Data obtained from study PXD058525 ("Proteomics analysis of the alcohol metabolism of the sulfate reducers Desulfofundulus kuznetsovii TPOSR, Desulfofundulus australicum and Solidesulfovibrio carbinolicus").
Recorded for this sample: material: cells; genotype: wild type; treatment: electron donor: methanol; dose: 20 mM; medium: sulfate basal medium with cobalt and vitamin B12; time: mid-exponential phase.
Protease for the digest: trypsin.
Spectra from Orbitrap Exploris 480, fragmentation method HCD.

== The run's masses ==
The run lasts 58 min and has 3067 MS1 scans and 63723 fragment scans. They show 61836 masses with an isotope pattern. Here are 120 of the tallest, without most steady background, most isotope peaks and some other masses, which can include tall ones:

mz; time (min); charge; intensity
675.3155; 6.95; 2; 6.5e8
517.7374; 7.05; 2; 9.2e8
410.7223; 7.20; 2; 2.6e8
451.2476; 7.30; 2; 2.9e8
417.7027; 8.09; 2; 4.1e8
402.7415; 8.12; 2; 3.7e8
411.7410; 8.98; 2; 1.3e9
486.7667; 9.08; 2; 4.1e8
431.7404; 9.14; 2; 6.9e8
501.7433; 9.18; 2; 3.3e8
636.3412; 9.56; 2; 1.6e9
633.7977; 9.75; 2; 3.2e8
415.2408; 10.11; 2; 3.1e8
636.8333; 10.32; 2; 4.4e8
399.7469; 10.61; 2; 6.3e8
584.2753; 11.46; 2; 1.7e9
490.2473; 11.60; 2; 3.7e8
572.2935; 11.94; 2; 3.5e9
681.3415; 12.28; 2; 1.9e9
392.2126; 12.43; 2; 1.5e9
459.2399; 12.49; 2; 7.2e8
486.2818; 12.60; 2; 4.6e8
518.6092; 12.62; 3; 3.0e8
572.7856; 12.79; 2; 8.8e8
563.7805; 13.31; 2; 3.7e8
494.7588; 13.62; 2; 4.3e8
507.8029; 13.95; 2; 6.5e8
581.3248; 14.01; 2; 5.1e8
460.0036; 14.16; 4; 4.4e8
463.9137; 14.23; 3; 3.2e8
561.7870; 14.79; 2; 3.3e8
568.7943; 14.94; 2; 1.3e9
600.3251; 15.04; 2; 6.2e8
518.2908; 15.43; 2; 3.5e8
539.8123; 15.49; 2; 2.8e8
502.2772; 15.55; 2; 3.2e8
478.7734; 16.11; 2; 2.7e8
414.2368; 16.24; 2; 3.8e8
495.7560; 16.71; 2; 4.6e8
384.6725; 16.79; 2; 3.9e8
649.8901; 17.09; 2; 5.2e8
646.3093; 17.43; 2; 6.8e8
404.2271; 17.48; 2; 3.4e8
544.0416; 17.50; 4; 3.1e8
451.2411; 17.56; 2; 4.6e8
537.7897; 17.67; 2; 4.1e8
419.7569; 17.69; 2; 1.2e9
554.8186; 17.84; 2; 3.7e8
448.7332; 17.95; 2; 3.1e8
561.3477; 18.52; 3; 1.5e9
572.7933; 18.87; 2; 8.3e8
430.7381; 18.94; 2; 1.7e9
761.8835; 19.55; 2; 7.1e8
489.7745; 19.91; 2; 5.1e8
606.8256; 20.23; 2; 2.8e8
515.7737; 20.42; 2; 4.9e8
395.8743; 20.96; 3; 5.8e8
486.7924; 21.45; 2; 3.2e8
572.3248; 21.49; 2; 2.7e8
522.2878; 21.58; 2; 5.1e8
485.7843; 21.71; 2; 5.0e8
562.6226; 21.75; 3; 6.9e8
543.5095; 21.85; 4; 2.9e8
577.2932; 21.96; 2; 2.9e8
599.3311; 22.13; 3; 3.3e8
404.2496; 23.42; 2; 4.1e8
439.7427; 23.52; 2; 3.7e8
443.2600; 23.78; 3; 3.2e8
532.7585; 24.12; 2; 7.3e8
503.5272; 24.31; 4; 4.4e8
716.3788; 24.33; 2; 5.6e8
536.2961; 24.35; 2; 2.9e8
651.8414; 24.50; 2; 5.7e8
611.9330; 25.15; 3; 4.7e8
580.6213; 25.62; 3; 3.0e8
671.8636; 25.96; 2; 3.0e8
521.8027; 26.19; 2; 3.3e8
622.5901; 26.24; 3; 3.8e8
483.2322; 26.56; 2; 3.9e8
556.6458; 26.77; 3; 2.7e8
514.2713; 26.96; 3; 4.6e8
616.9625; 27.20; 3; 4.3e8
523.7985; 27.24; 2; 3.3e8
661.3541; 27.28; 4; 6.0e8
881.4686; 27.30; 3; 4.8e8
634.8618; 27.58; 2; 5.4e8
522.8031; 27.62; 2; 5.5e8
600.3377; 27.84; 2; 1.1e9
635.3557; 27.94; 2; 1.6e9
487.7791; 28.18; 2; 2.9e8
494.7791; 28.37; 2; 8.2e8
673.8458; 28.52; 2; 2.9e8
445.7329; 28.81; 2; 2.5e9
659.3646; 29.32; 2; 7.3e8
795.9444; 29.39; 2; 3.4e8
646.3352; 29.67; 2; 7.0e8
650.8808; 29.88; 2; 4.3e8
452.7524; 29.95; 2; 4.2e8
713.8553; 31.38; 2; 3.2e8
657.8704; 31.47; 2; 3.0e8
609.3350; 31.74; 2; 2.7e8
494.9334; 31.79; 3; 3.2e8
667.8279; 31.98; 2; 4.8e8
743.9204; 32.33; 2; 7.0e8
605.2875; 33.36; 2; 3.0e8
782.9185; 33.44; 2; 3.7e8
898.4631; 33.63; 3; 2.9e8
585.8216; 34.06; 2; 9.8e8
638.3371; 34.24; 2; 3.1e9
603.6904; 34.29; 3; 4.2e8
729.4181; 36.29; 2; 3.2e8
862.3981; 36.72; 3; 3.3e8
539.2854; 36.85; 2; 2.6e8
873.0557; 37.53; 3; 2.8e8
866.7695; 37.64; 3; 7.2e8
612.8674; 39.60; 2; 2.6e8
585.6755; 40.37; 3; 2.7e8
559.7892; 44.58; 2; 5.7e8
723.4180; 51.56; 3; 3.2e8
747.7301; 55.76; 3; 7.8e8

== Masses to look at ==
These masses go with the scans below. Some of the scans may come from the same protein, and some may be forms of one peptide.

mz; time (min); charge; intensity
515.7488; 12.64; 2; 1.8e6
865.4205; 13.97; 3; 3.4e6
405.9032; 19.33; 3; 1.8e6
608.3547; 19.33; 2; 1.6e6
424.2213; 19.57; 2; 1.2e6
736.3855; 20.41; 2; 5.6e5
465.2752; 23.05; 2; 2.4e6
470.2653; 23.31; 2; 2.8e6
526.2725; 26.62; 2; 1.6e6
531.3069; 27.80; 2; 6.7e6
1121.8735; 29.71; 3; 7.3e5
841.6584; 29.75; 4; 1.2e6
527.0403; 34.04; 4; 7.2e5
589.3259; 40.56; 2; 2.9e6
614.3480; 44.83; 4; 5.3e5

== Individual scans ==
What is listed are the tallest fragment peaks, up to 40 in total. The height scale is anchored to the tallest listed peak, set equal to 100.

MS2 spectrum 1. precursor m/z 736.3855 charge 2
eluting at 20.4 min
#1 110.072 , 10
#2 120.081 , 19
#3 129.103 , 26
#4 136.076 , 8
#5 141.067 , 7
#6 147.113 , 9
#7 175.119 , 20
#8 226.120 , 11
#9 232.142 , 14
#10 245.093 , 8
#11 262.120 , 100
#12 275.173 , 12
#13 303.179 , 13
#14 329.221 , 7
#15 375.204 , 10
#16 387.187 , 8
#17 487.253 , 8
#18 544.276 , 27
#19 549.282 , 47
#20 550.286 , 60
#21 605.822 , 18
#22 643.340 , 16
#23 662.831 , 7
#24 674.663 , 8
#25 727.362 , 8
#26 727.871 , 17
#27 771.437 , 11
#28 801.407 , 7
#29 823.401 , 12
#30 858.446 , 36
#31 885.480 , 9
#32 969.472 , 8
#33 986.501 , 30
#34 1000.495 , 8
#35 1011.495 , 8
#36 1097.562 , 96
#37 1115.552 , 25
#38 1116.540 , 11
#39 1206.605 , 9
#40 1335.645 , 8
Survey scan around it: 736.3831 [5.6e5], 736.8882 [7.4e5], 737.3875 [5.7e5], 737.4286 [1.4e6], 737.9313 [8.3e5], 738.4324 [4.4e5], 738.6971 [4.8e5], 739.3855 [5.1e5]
Best candidate: FNLPDNKVGPDGAK
How sure: 0.99
From: Zinc finger/thioredoxin putative domain-containing protein (C3Y92_10140, A0A4P6HLJ9, Solidesulfovibrio carbinolicus)
Peak assignments:
mz,ion
147.113,y_1+
275.173,y_3+
487.253,y_5+
544.276,y_6+
643.340,y_7+
771.437,y_8+
885.480,y_9+
1097.562,y_11+
549.282,y_11++
605.822,y_12++
262.120,b_2+
375.204,b_3+
129.103,y_1-H2O+
245.093,b_2-NH3+
727.871,precursor-NH3++
120.081,immonium F

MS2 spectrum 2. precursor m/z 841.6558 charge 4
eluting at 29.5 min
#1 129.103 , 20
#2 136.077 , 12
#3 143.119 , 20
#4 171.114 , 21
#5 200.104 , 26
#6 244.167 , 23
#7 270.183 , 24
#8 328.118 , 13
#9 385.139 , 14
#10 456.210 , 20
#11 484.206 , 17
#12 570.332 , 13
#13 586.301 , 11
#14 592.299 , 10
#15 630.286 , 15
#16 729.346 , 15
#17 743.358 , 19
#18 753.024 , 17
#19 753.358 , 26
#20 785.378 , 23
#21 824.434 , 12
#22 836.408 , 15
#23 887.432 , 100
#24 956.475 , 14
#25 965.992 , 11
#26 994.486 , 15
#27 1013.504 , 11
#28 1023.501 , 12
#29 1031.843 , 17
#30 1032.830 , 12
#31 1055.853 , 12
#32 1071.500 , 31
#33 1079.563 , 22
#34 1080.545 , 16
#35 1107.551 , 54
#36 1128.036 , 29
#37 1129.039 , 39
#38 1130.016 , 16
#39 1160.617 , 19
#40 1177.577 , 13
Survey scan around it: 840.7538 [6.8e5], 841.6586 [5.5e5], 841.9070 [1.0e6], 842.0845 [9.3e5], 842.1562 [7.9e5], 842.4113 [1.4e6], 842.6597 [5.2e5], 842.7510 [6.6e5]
Best candidate: AGAAGGDRPGPSIPDDGVPGDLFHSESYAPSAAPK
How sure: 0.90
From: Zinc finger/thioredoxin putative domain-containing protein (C3Y92_10140, A0A4P6HLJ9, Solidesulfovibrio carbinolicus)
Peak assignments:
mz,ion
244.167,y_2+
570.332,y_6+
887.432,y_17++
1031.843,y_31+++
200.104,b_3+
753.358,b_9+
994.486,b_12+
1107.551,b_13+
1129.039,b_24++
753.024,b_24+++
129.103,y_1-H2O+
956.475,y_19-H2O++
1071.500,y_21-H2O++
1079.563,a_13+
328.118,int. PDD
385.139,int. PDDG
484.206,int. PDDGV
136.077,immonium Y

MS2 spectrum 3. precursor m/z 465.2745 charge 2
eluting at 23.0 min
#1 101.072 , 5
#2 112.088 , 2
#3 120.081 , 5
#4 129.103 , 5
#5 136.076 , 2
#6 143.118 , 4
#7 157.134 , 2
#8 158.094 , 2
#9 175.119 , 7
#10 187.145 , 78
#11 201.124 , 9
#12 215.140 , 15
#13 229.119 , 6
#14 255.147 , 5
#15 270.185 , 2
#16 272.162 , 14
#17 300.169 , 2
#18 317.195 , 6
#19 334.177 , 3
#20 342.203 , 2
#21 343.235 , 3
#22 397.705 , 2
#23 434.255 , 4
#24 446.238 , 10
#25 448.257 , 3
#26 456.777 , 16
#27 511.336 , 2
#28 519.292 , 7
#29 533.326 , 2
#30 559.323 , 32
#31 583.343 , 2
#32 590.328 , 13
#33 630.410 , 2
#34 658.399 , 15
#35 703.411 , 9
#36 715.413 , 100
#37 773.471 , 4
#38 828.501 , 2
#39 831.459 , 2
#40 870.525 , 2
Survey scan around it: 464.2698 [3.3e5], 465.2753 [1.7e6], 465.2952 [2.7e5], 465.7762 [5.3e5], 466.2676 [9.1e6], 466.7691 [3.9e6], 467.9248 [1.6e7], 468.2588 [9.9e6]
Best candidate: TLGVLEAAR
How sure: 0.90
From: Radical SAM protein (C3Y92_05060, A0A4P6HJK2, Solidesulfovibrio carbinolicus)
Peak assignments:
mz,ion
175.119,y_1+
317.195,y_3+
446.238,y_4+
559.323,y_5+
715.413,y_7+
828.501,y_8+
215.140,b_2+
272.162,b_3+
158.094,y_1-NH3+
300.169,y_3-NH3+
187.145,a_2+
270.185,int. LGV
112.088,immonium R-NH3
Likely interfering peptide: DLLAASVSR/2 at m/z 466.27, with b_2+ 229.119, b_3+ 342.203, y_4+ 448.257, y_5+ 519.292, y_6+ 590.328, y_7+ 703.411

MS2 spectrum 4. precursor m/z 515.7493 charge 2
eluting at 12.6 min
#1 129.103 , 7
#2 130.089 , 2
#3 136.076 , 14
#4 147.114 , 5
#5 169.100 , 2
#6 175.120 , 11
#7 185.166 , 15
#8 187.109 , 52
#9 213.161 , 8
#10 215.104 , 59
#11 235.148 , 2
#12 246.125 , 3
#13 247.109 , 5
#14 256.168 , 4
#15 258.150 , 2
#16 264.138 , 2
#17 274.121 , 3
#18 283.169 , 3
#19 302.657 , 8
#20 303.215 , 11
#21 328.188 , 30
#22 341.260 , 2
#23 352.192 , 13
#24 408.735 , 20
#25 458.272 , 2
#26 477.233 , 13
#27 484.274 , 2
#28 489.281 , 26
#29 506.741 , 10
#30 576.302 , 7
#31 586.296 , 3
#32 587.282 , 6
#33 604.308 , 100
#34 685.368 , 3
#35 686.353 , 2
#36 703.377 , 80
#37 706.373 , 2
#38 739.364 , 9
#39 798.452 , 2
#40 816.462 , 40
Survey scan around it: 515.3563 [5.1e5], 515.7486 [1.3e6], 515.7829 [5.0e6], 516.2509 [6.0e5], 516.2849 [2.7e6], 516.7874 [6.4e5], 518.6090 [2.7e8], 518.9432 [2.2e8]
Best candidate: QYYVSNEK
How sure: 0.90
From: Zinc finger/thioredoxin putative domain-containing protein (C3Y92_10140, A0A4P6HLJ9, Solidesulfovibrio carbinolicus)
Peak assignments:
mz,ion
147.114,y_1+
477.233,y_4+
576.302,y_5+
739.364,y_6+
129.103,y_1-H2O+
130.089,y_1-NH3+
258.150,y_2-H2O+
274.121,b_2-H2O+
264.138,a_2+
506.741,precursor-H2O++
136.076,immonium Y

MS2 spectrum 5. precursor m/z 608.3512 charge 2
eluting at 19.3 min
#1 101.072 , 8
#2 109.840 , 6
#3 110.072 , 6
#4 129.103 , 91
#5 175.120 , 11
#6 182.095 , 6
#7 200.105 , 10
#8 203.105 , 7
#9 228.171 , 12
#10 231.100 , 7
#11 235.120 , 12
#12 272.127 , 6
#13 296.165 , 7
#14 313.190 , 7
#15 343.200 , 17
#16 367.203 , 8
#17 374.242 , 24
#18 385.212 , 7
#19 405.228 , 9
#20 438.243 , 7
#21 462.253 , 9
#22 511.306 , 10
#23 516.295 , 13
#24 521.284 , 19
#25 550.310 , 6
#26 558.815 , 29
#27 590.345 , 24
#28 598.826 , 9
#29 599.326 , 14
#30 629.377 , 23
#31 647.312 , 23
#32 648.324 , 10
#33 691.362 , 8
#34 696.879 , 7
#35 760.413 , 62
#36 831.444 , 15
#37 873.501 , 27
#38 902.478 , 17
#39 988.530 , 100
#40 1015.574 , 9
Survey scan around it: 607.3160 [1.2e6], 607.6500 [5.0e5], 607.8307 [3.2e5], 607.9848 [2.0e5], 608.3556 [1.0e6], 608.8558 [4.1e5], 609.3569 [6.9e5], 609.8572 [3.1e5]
Best candidate: VKDIMLQNVR
How sure: 0.99
From: Zinc finger/thioredoxin putative domain-containing protein (C3Y92_10140, A0A4P6HLJ9, Solidesulfovibrio carbinolicus)
Peak assignments:
mz,ion
175.120,y_1+
516.295,y_4+
629.377,y_5+
760.413,y_6+
873.501,y_7+
988.530,y_8+
558.815,y_9++
228.171,b_2+
343.200,b_3+
550.310,y_9-NH3++
101.072,immonium Q

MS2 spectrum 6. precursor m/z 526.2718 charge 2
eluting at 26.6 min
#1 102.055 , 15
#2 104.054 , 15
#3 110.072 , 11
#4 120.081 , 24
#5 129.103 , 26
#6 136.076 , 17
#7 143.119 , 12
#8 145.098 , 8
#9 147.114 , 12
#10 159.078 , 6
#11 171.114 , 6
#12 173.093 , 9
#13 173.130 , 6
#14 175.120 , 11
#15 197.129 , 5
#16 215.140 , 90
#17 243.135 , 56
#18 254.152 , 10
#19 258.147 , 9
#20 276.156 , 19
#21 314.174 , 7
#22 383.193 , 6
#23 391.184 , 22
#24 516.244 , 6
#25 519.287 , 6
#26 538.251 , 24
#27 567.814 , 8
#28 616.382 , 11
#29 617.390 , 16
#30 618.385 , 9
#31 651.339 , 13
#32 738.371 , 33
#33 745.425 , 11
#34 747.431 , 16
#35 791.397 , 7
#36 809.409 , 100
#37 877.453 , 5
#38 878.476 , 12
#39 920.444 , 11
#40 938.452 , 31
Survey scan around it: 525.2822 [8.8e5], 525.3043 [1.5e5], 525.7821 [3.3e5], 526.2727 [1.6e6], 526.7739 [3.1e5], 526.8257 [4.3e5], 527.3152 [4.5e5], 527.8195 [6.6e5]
Best candidate: LEASLFDEK
How sure: 0.99
From: Zinc finger/thioredoxin putative domain-containing protein (C3Y92_10140, A0A4P6HLJ9, Solidesulfovibrio carbinolicus)
Peak assignments:
mz,ion
147.114,y_1+
276.156,y_2+
391.184,y_3+
538.251,y_4+
651.339,y_5+
738.371,y_6+
809.409,y_7+
938.452,y_8+
243.135,b_2+
314.174,b_3+
129.103,y_1-H2O+
258.147,y_2-H2O+
791.397,y_7-H2O+
920.444,y_8-H2O+
383.193,b_4-H2O+
215.140,a_2+
159.078,int. AS
102.055,immonium E
120.081,immonium F

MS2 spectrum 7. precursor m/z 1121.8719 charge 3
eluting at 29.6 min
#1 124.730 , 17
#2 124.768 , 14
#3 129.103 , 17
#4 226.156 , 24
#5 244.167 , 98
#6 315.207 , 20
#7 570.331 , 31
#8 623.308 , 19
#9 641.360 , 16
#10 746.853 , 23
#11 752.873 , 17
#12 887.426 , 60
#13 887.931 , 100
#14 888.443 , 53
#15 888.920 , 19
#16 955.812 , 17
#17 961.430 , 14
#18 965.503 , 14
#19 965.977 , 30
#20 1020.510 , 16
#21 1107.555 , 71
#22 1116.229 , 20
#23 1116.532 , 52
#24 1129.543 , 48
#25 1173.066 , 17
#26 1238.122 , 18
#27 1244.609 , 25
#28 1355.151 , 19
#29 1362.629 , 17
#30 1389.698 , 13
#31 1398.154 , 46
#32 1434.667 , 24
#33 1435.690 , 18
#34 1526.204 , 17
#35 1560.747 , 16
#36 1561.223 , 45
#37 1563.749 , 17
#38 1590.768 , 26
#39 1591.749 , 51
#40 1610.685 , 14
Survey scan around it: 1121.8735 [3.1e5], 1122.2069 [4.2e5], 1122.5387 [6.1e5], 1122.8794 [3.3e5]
The same neutral mass as scan 2, at another charge and at about the same time. The peaks in common include scan 2's b_13+, y_2+, y_6+ and y_17++.
Best candidate: AGAAGGDRPGPSIPDDGVPGDLFHSESYAPSAAPK
How sure: 0.90
From: Zinc finger/thioredoxin putative domain-containing protein (C3Y92_10140, A0A4P6HLJ9, Solidesulfovibrio carbinolicus)
Peak assignments:
mz,ion
244.167,y_2+
315.207,y_3+
570.331,y_6+
641.360,y_7+
1020.510,y_10+
1244.609,y_12+
752.873,y_14++
887.426,y_17++
1107.555,b_13+
1434.667,b_16+
1590.768,b_18+
1560.747,b_33++
129.103,y_1-H2O+
226.156,y_2-H2O+
887.931,y_17++ isotope

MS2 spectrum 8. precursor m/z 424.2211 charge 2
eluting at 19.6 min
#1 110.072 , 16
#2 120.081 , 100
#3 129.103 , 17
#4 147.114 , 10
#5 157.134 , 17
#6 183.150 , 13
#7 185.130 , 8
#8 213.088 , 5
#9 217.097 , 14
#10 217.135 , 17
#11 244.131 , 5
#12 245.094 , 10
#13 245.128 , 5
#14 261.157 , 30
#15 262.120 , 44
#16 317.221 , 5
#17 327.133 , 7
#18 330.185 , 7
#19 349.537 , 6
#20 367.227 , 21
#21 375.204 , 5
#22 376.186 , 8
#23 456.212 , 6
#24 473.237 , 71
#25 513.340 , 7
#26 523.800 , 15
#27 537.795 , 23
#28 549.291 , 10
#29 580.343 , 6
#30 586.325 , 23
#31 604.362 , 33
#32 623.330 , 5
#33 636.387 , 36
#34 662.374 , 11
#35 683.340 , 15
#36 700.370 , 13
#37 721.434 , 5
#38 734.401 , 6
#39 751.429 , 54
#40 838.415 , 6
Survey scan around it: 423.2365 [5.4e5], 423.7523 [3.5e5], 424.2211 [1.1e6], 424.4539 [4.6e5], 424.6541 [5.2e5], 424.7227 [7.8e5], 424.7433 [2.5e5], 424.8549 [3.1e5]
Compared with scan 1, the neutral mass is about 624.33 Da lighter. Shared peaks include that scan's b_2+, b_3+ and y_1+. Shifted by that mass: that scan's y_9+ to 261.157 (y_2+ here), y_11+ to 473.237 (y_4+ here).
Best candidate: FNLPDNK
How sure: 0.99
From: Zinc finger/thioredoxin putative domain-containing protein (C3Y92_10140, A0A4P6HLJ9, Solidesulfovibrio carbinolicus)
Peak assignments:
mz,ion
147.114,y_1+
261.157,y_2+
376.186,y_3+
473.237,y_4+
586.325,y_5+
700.370,y_6+
262.120,b_2+
375.204,b_3+
129.103,y_1-H2O+
244.131,y_2-NH3+
456.212,y_4-NH3+
683.340,y_6-NH3+
245.094,b_2-NH3+
213.088,int. PD
327.133,int. PDN
120.081,immonium F

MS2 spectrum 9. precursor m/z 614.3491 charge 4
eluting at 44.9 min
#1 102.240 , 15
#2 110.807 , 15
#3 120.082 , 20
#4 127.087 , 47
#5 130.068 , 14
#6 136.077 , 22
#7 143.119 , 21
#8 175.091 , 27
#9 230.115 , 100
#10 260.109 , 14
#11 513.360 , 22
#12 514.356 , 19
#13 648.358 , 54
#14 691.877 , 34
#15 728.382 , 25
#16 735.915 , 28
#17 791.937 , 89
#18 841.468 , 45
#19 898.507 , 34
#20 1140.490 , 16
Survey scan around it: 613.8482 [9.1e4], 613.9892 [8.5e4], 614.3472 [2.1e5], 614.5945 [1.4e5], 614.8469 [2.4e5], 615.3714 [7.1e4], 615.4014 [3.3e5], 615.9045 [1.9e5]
Best candidate: AMGLSSLLVSLSPMHNGFVPLRK
How sure: 0.90
From: Radical SAM protein (C3Y92_05060, A0A4P6HJK2, Solidesulfovibrio carbinolicus)
Peak assignments:
mz,ion
513.360,y_4+
648.358,y_11++
691.877,y_12++
791.937,y_14++
841.468,y_15++
260.109,b_3+
175.091,a_2+
120.082,immonium F

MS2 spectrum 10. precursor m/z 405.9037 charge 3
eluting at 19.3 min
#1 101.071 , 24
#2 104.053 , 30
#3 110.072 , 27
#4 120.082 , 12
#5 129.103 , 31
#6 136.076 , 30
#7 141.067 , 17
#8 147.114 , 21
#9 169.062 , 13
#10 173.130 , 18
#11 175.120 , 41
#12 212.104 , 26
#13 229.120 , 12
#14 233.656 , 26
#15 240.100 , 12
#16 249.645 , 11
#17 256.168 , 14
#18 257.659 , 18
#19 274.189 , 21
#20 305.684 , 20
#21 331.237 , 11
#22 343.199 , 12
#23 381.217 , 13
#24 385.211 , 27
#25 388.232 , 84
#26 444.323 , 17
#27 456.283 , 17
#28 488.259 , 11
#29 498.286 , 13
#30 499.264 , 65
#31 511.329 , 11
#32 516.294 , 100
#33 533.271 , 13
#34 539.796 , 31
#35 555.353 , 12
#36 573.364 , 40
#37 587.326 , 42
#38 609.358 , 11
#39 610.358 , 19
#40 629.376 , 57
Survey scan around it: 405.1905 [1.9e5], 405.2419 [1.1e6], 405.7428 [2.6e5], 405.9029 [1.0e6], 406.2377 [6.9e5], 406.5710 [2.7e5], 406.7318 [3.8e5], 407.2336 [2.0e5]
Same neutral mass as scan 5, at another charge and at about the same time. Recurring here: that scan's b_3+, y_1+, y_4+ and y_5+.
Best candidate: VKDIMLQNVR
How sure: 0.99
From: Zinc finger/thioredoxin putative domain-containing protein (C3Y92_10140, A0A4P6HLJ9, Solidesulfovibrio carbinolicus)
Peak assignments:
mz,ion
175.120,y_1+
274.189,y_2+
388.232,y_3+
516.294,y_4+
629.376,y_5+
343.199,b_3+
456.283,b_4+
587.326,b_5+
499.264,y_4-NH3+
229.120,int. DI
488.259,int. KDIM
101.071,immonium Q
104.053,immonium M

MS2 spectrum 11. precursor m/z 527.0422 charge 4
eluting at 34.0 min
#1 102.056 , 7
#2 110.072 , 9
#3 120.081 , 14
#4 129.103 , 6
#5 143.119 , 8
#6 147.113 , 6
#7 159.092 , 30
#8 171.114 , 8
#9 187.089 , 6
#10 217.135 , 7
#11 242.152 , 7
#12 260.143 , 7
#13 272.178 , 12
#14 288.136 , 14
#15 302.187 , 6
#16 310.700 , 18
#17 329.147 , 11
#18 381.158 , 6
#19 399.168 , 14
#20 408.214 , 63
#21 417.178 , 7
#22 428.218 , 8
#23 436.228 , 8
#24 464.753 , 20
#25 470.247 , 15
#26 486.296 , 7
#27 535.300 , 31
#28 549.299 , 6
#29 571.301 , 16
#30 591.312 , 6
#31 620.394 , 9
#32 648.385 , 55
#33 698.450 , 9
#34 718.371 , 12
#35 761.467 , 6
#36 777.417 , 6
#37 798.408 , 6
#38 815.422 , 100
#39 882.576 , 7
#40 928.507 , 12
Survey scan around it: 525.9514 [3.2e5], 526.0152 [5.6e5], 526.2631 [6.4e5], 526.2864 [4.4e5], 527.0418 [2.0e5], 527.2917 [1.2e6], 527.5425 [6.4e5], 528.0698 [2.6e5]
Best candidate: LVHGQIIETWLPFTHASR
How sure: 0.90
From: PTS mannose/fructose/sorbose transporter subunit IIB (C3Y92_11925, A0A4P6HP81, Solidesulfovibrio carbinolicus)
Peak assignments:
mz,ion
470.247,y_4+
571.301,y_5+
718.371,y_6+
815.422,y_7+
408.214,y_7++
928.507,y_8+
464.753,y_8++
535.300,b_5+
648.385,b_6+
761.467,b_7+
777.417,y_13-NH3++
620.394,a_6+
242.152,int. QI
260.143,int. TW-CO
288.136,int. TW
399.168,int. ETW-H2O
417.178,int. ETW
102.056,immonium E
110.072,immonium H
120.081,immonium F
159.092,immonium W

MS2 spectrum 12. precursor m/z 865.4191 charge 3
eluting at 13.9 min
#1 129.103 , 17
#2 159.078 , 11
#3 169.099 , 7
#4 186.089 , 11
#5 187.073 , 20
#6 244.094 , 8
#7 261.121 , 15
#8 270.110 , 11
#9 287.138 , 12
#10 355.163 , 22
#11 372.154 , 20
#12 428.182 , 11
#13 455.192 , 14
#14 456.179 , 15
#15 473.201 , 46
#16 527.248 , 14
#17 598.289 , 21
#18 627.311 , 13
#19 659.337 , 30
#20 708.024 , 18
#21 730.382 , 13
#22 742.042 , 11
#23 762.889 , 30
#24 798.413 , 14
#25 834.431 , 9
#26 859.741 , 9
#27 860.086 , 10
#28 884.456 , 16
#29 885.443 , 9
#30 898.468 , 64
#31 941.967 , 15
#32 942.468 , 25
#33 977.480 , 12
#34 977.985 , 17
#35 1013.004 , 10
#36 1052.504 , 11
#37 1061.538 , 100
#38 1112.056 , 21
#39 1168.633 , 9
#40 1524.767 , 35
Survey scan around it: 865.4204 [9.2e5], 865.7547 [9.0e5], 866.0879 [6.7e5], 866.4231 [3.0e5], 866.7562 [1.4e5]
Best candidate: DAGQTPAADTAAPSGDAAKPAAPGTDAAK
How sure: 0.99
From: Zinc finger/thioredoxin putative domain-containing protein (C3Y92_10140, A0A4P6HLJ9, Solidesulfovibrio carbinolicus)
Peak assignments:
mz,ion
659.337,y_7+
730.382,y_8+
898.468,y_10+
1168.633,y_13+
1524.767,y_17+
762.889,y_17++
798.413,y_18++
884.456,y_20++
941.967,y_21++
977.480,y_22++
1013.004,y_23++
1061.538,y_24++
1112.056,y_25++
187.073,b_2+
244.094,b_3+
372.154,b_4+
473.201,b_5+
129.103,y_1-H2O+
455.192,b_5-H2O+
456.179,b_5-NH3+
159.078,a_2+
859.741,precursor-NH3+++
169.099,int. PA
186.089,int. GQ
287.138,int. GQT
355.163,int. PAAD
428.182,int. PSGDA
527.248,int. PAADTA
942.468,y_21++ isotope
977.985,y_22++ isotope

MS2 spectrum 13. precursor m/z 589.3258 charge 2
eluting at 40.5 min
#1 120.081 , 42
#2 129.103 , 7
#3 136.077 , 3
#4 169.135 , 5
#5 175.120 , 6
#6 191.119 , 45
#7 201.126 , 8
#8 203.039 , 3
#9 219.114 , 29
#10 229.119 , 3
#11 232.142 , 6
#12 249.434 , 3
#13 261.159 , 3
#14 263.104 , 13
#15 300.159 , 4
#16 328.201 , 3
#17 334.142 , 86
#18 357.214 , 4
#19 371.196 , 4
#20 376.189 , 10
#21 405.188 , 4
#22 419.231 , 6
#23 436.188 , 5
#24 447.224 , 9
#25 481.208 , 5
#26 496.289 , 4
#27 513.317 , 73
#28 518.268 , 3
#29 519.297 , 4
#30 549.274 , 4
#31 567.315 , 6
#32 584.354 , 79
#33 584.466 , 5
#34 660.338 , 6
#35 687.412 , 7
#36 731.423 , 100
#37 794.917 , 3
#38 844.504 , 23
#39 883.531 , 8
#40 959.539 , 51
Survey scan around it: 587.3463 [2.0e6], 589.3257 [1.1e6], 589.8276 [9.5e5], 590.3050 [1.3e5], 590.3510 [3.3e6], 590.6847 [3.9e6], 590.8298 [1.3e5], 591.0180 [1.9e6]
Best candidate: AFDLFAPALGR
How sure: 0.99
From: Radical SAM protein (C3Y92_05060, A0A4P6HJK2, Solidesulfovibrio carbinolicus)
Peak assignments:
mz,ion
175.120,y_1+
232.142,y_2+
513.317,y_5+
584.354,y_6+
731.423,y_7+
844.504,y_8+
959.539,y_9+
219.114,b_2+
334.142,b_3+
447.224,b_4+
328.201,y_3-NH3+
496.289,y_5-NH3+
191.119,a_2+
419.231,a_4+
201.126,int. DL-CO
229.119,int. DL
261.159,int. LF
263.104,int. FD
376.189,int. FDL
120.081,immonium F

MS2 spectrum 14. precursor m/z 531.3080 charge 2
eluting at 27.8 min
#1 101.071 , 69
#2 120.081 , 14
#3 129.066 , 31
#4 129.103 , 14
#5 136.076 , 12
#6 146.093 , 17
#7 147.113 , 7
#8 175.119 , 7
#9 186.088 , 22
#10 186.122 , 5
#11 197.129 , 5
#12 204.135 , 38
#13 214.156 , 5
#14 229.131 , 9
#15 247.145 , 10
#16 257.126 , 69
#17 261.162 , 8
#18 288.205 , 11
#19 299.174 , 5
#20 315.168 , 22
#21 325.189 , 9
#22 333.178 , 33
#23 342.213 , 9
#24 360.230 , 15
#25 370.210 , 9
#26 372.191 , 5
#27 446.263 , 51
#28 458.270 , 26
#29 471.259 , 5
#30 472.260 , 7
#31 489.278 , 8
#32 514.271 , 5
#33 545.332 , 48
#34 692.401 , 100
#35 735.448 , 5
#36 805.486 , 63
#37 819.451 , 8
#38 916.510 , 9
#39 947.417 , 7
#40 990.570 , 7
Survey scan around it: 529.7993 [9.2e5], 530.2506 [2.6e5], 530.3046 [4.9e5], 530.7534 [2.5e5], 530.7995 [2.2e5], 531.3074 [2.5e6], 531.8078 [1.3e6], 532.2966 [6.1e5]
Best candidate: AGQLFVIEGK
How sure: 0.99
From: Zinc finger/thioredoxin putative domain-containing protein (C3Y92_10140, A0A4P6HLJ9, Solidesulfovibrio carbinolicus)
Peak assignments:
mz,ion
147.113,y_1+
204.135,y_2+
333.178,y_3+
446.263,y_4+
545.332,y_5+
692.401,y_6+
805.486,y_7+
990.570,y_9+
129.066,b_2+
257.126,b_3+
370.210,b_4+
129.103,y_1-H2O+
315.168,y_3-H2O+
916.510,y_8-NH3+
458.270,y_8-H2O++
101.071,a_2+
229.131,a_3+
342.213,a_4+
186.088,int. GQ
247.145,int. FV
261.162,int. LF
299.174,int. GQL
360.230,int. LFV
120.081,immonium F

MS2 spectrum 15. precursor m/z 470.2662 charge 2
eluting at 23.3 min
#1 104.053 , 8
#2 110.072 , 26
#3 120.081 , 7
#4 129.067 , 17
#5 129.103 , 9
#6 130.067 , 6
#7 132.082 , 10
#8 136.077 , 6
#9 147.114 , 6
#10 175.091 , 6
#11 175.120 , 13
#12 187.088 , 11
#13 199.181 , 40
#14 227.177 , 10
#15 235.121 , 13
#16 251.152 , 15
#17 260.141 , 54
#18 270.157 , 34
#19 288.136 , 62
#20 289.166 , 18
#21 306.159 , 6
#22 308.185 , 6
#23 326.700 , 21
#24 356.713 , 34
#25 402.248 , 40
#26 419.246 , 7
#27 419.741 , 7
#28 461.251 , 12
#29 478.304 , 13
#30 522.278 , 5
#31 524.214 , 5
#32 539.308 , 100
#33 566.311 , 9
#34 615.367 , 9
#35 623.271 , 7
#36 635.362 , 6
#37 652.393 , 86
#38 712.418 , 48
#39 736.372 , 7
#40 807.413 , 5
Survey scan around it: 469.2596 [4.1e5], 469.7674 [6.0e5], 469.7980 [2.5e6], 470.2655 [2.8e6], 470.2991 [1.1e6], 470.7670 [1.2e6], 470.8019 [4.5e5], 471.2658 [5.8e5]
Best candidate: TWIHLGGR
How sure: 0.99
From: Radical SAM protein (C3Y92_05060, A0A4P6HJK2, Solidesulfovibrio carbinolicus)
Peak assignments:
mz,ion
175.120,y_1+
289.166,y_3+
402.248,y_4+
539.308,y_5+
270.157,y_5++
652.393,y_6+
326.700,y_6++
419.741,y_7++
288.136,b_2+
522.278,y_5-NH3+
635.362,y_6-NH3+
260.141,a_2+
251.152,int. IH
110.072,immonium H

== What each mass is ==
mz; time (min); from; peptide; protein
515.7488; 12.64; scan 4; QYYVSNEK; Zinc finger/thioredoxin putative domain-containing protein (A0A4P6HLJ9)
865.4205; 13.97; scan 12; DAGQTPAADTAAPSGDAAKPAAPGTDAAK; Zinc finger/thioredoxin putative domain-containing protein (A0A4P6HLJ9)
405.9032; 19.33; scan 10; VKDIMLQNVR; Zinc finger/thioredoxin putative domain-containing protein (A0A4P6HLJ9)
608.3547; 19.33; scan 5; VKDIMLQNVR; Zinc finger/thioredoxin putative domain-containing protein (A0A4P6HLJ9)
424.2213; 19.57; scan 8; FNLPDNK; Zinc finger/thioredoxin putative domain-containing protein (A0A4P6HLJ9)
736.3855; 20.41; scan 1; FNLPDNKVGPDGAK; Zinc finger/thioredoxin putative domain-containing protein (A0A4P6HLJ9)
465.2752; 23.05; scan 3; TLGVLEAAR; Radical SAM protein (A0A4P6HJK2)
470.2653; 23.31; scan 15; TWIHLGGR; Radical SAM protein (A0A4P6HJK2)
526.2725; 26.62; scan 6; LEASLFDEK; Zinc finger/thioredoxin putative domain-containing protein (A0A4P6HLJ9)
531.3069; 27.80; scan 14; AGQLFVIEGK; Zinc finger/thioredoxin putative domain-containing protein (A0A4P6HLJ9)
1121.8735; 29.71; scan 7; AGAAGGDRPGPSIPDDGVPGDLFHSESYAPSAAPK; Zinc finger/thioredoxin putative domain-containing protein (A0A4P6HLJ9)
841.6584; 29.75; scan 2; AGAAGGDRPGPSIPDDGVPGDLFHSESYAPSAAPK; Zinc finger/thioredoxin putative domain-containing protein (A0A4P6HLJ9)
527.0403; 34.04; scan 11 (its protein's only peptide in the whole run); LVHGQIIETWLPFTHASR; PTS mannose/fructose/sorbose transporter subunit IIB (A0A4P6HP81) (rests on one peptide)
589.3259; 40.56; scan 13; AFDLFAPALGR; Radical SAM protein (A0A4P6HJK2)
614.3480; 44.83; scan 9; AMGLSSLLVSLSPMHNGFVPLRK; Radical SAM protein (A0A4P6HJK2)

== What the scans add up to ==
- Scans 1, 2, 4, 5, 6, 7, 8, 10, 12 and 14: 8 peptides of Zinc finger/thioredoxin putative domain-containing protein (C3Y92_10140, A0A4P6HLJ9, Solidesulfovibrio carbinolicus). These scans cover residues 12-25, 67-101, 178-206, 227-254 and 268-276 of its 356 residues.
- Scans 3, 9, 13 and 15: 4 peptides of Radical SAM protein (C3Y92_05060, A0A4P6HJK2, Solidesulfovibrio carbinolicus). These scans cover residues 112-143 and 190-208 of its 329 residues.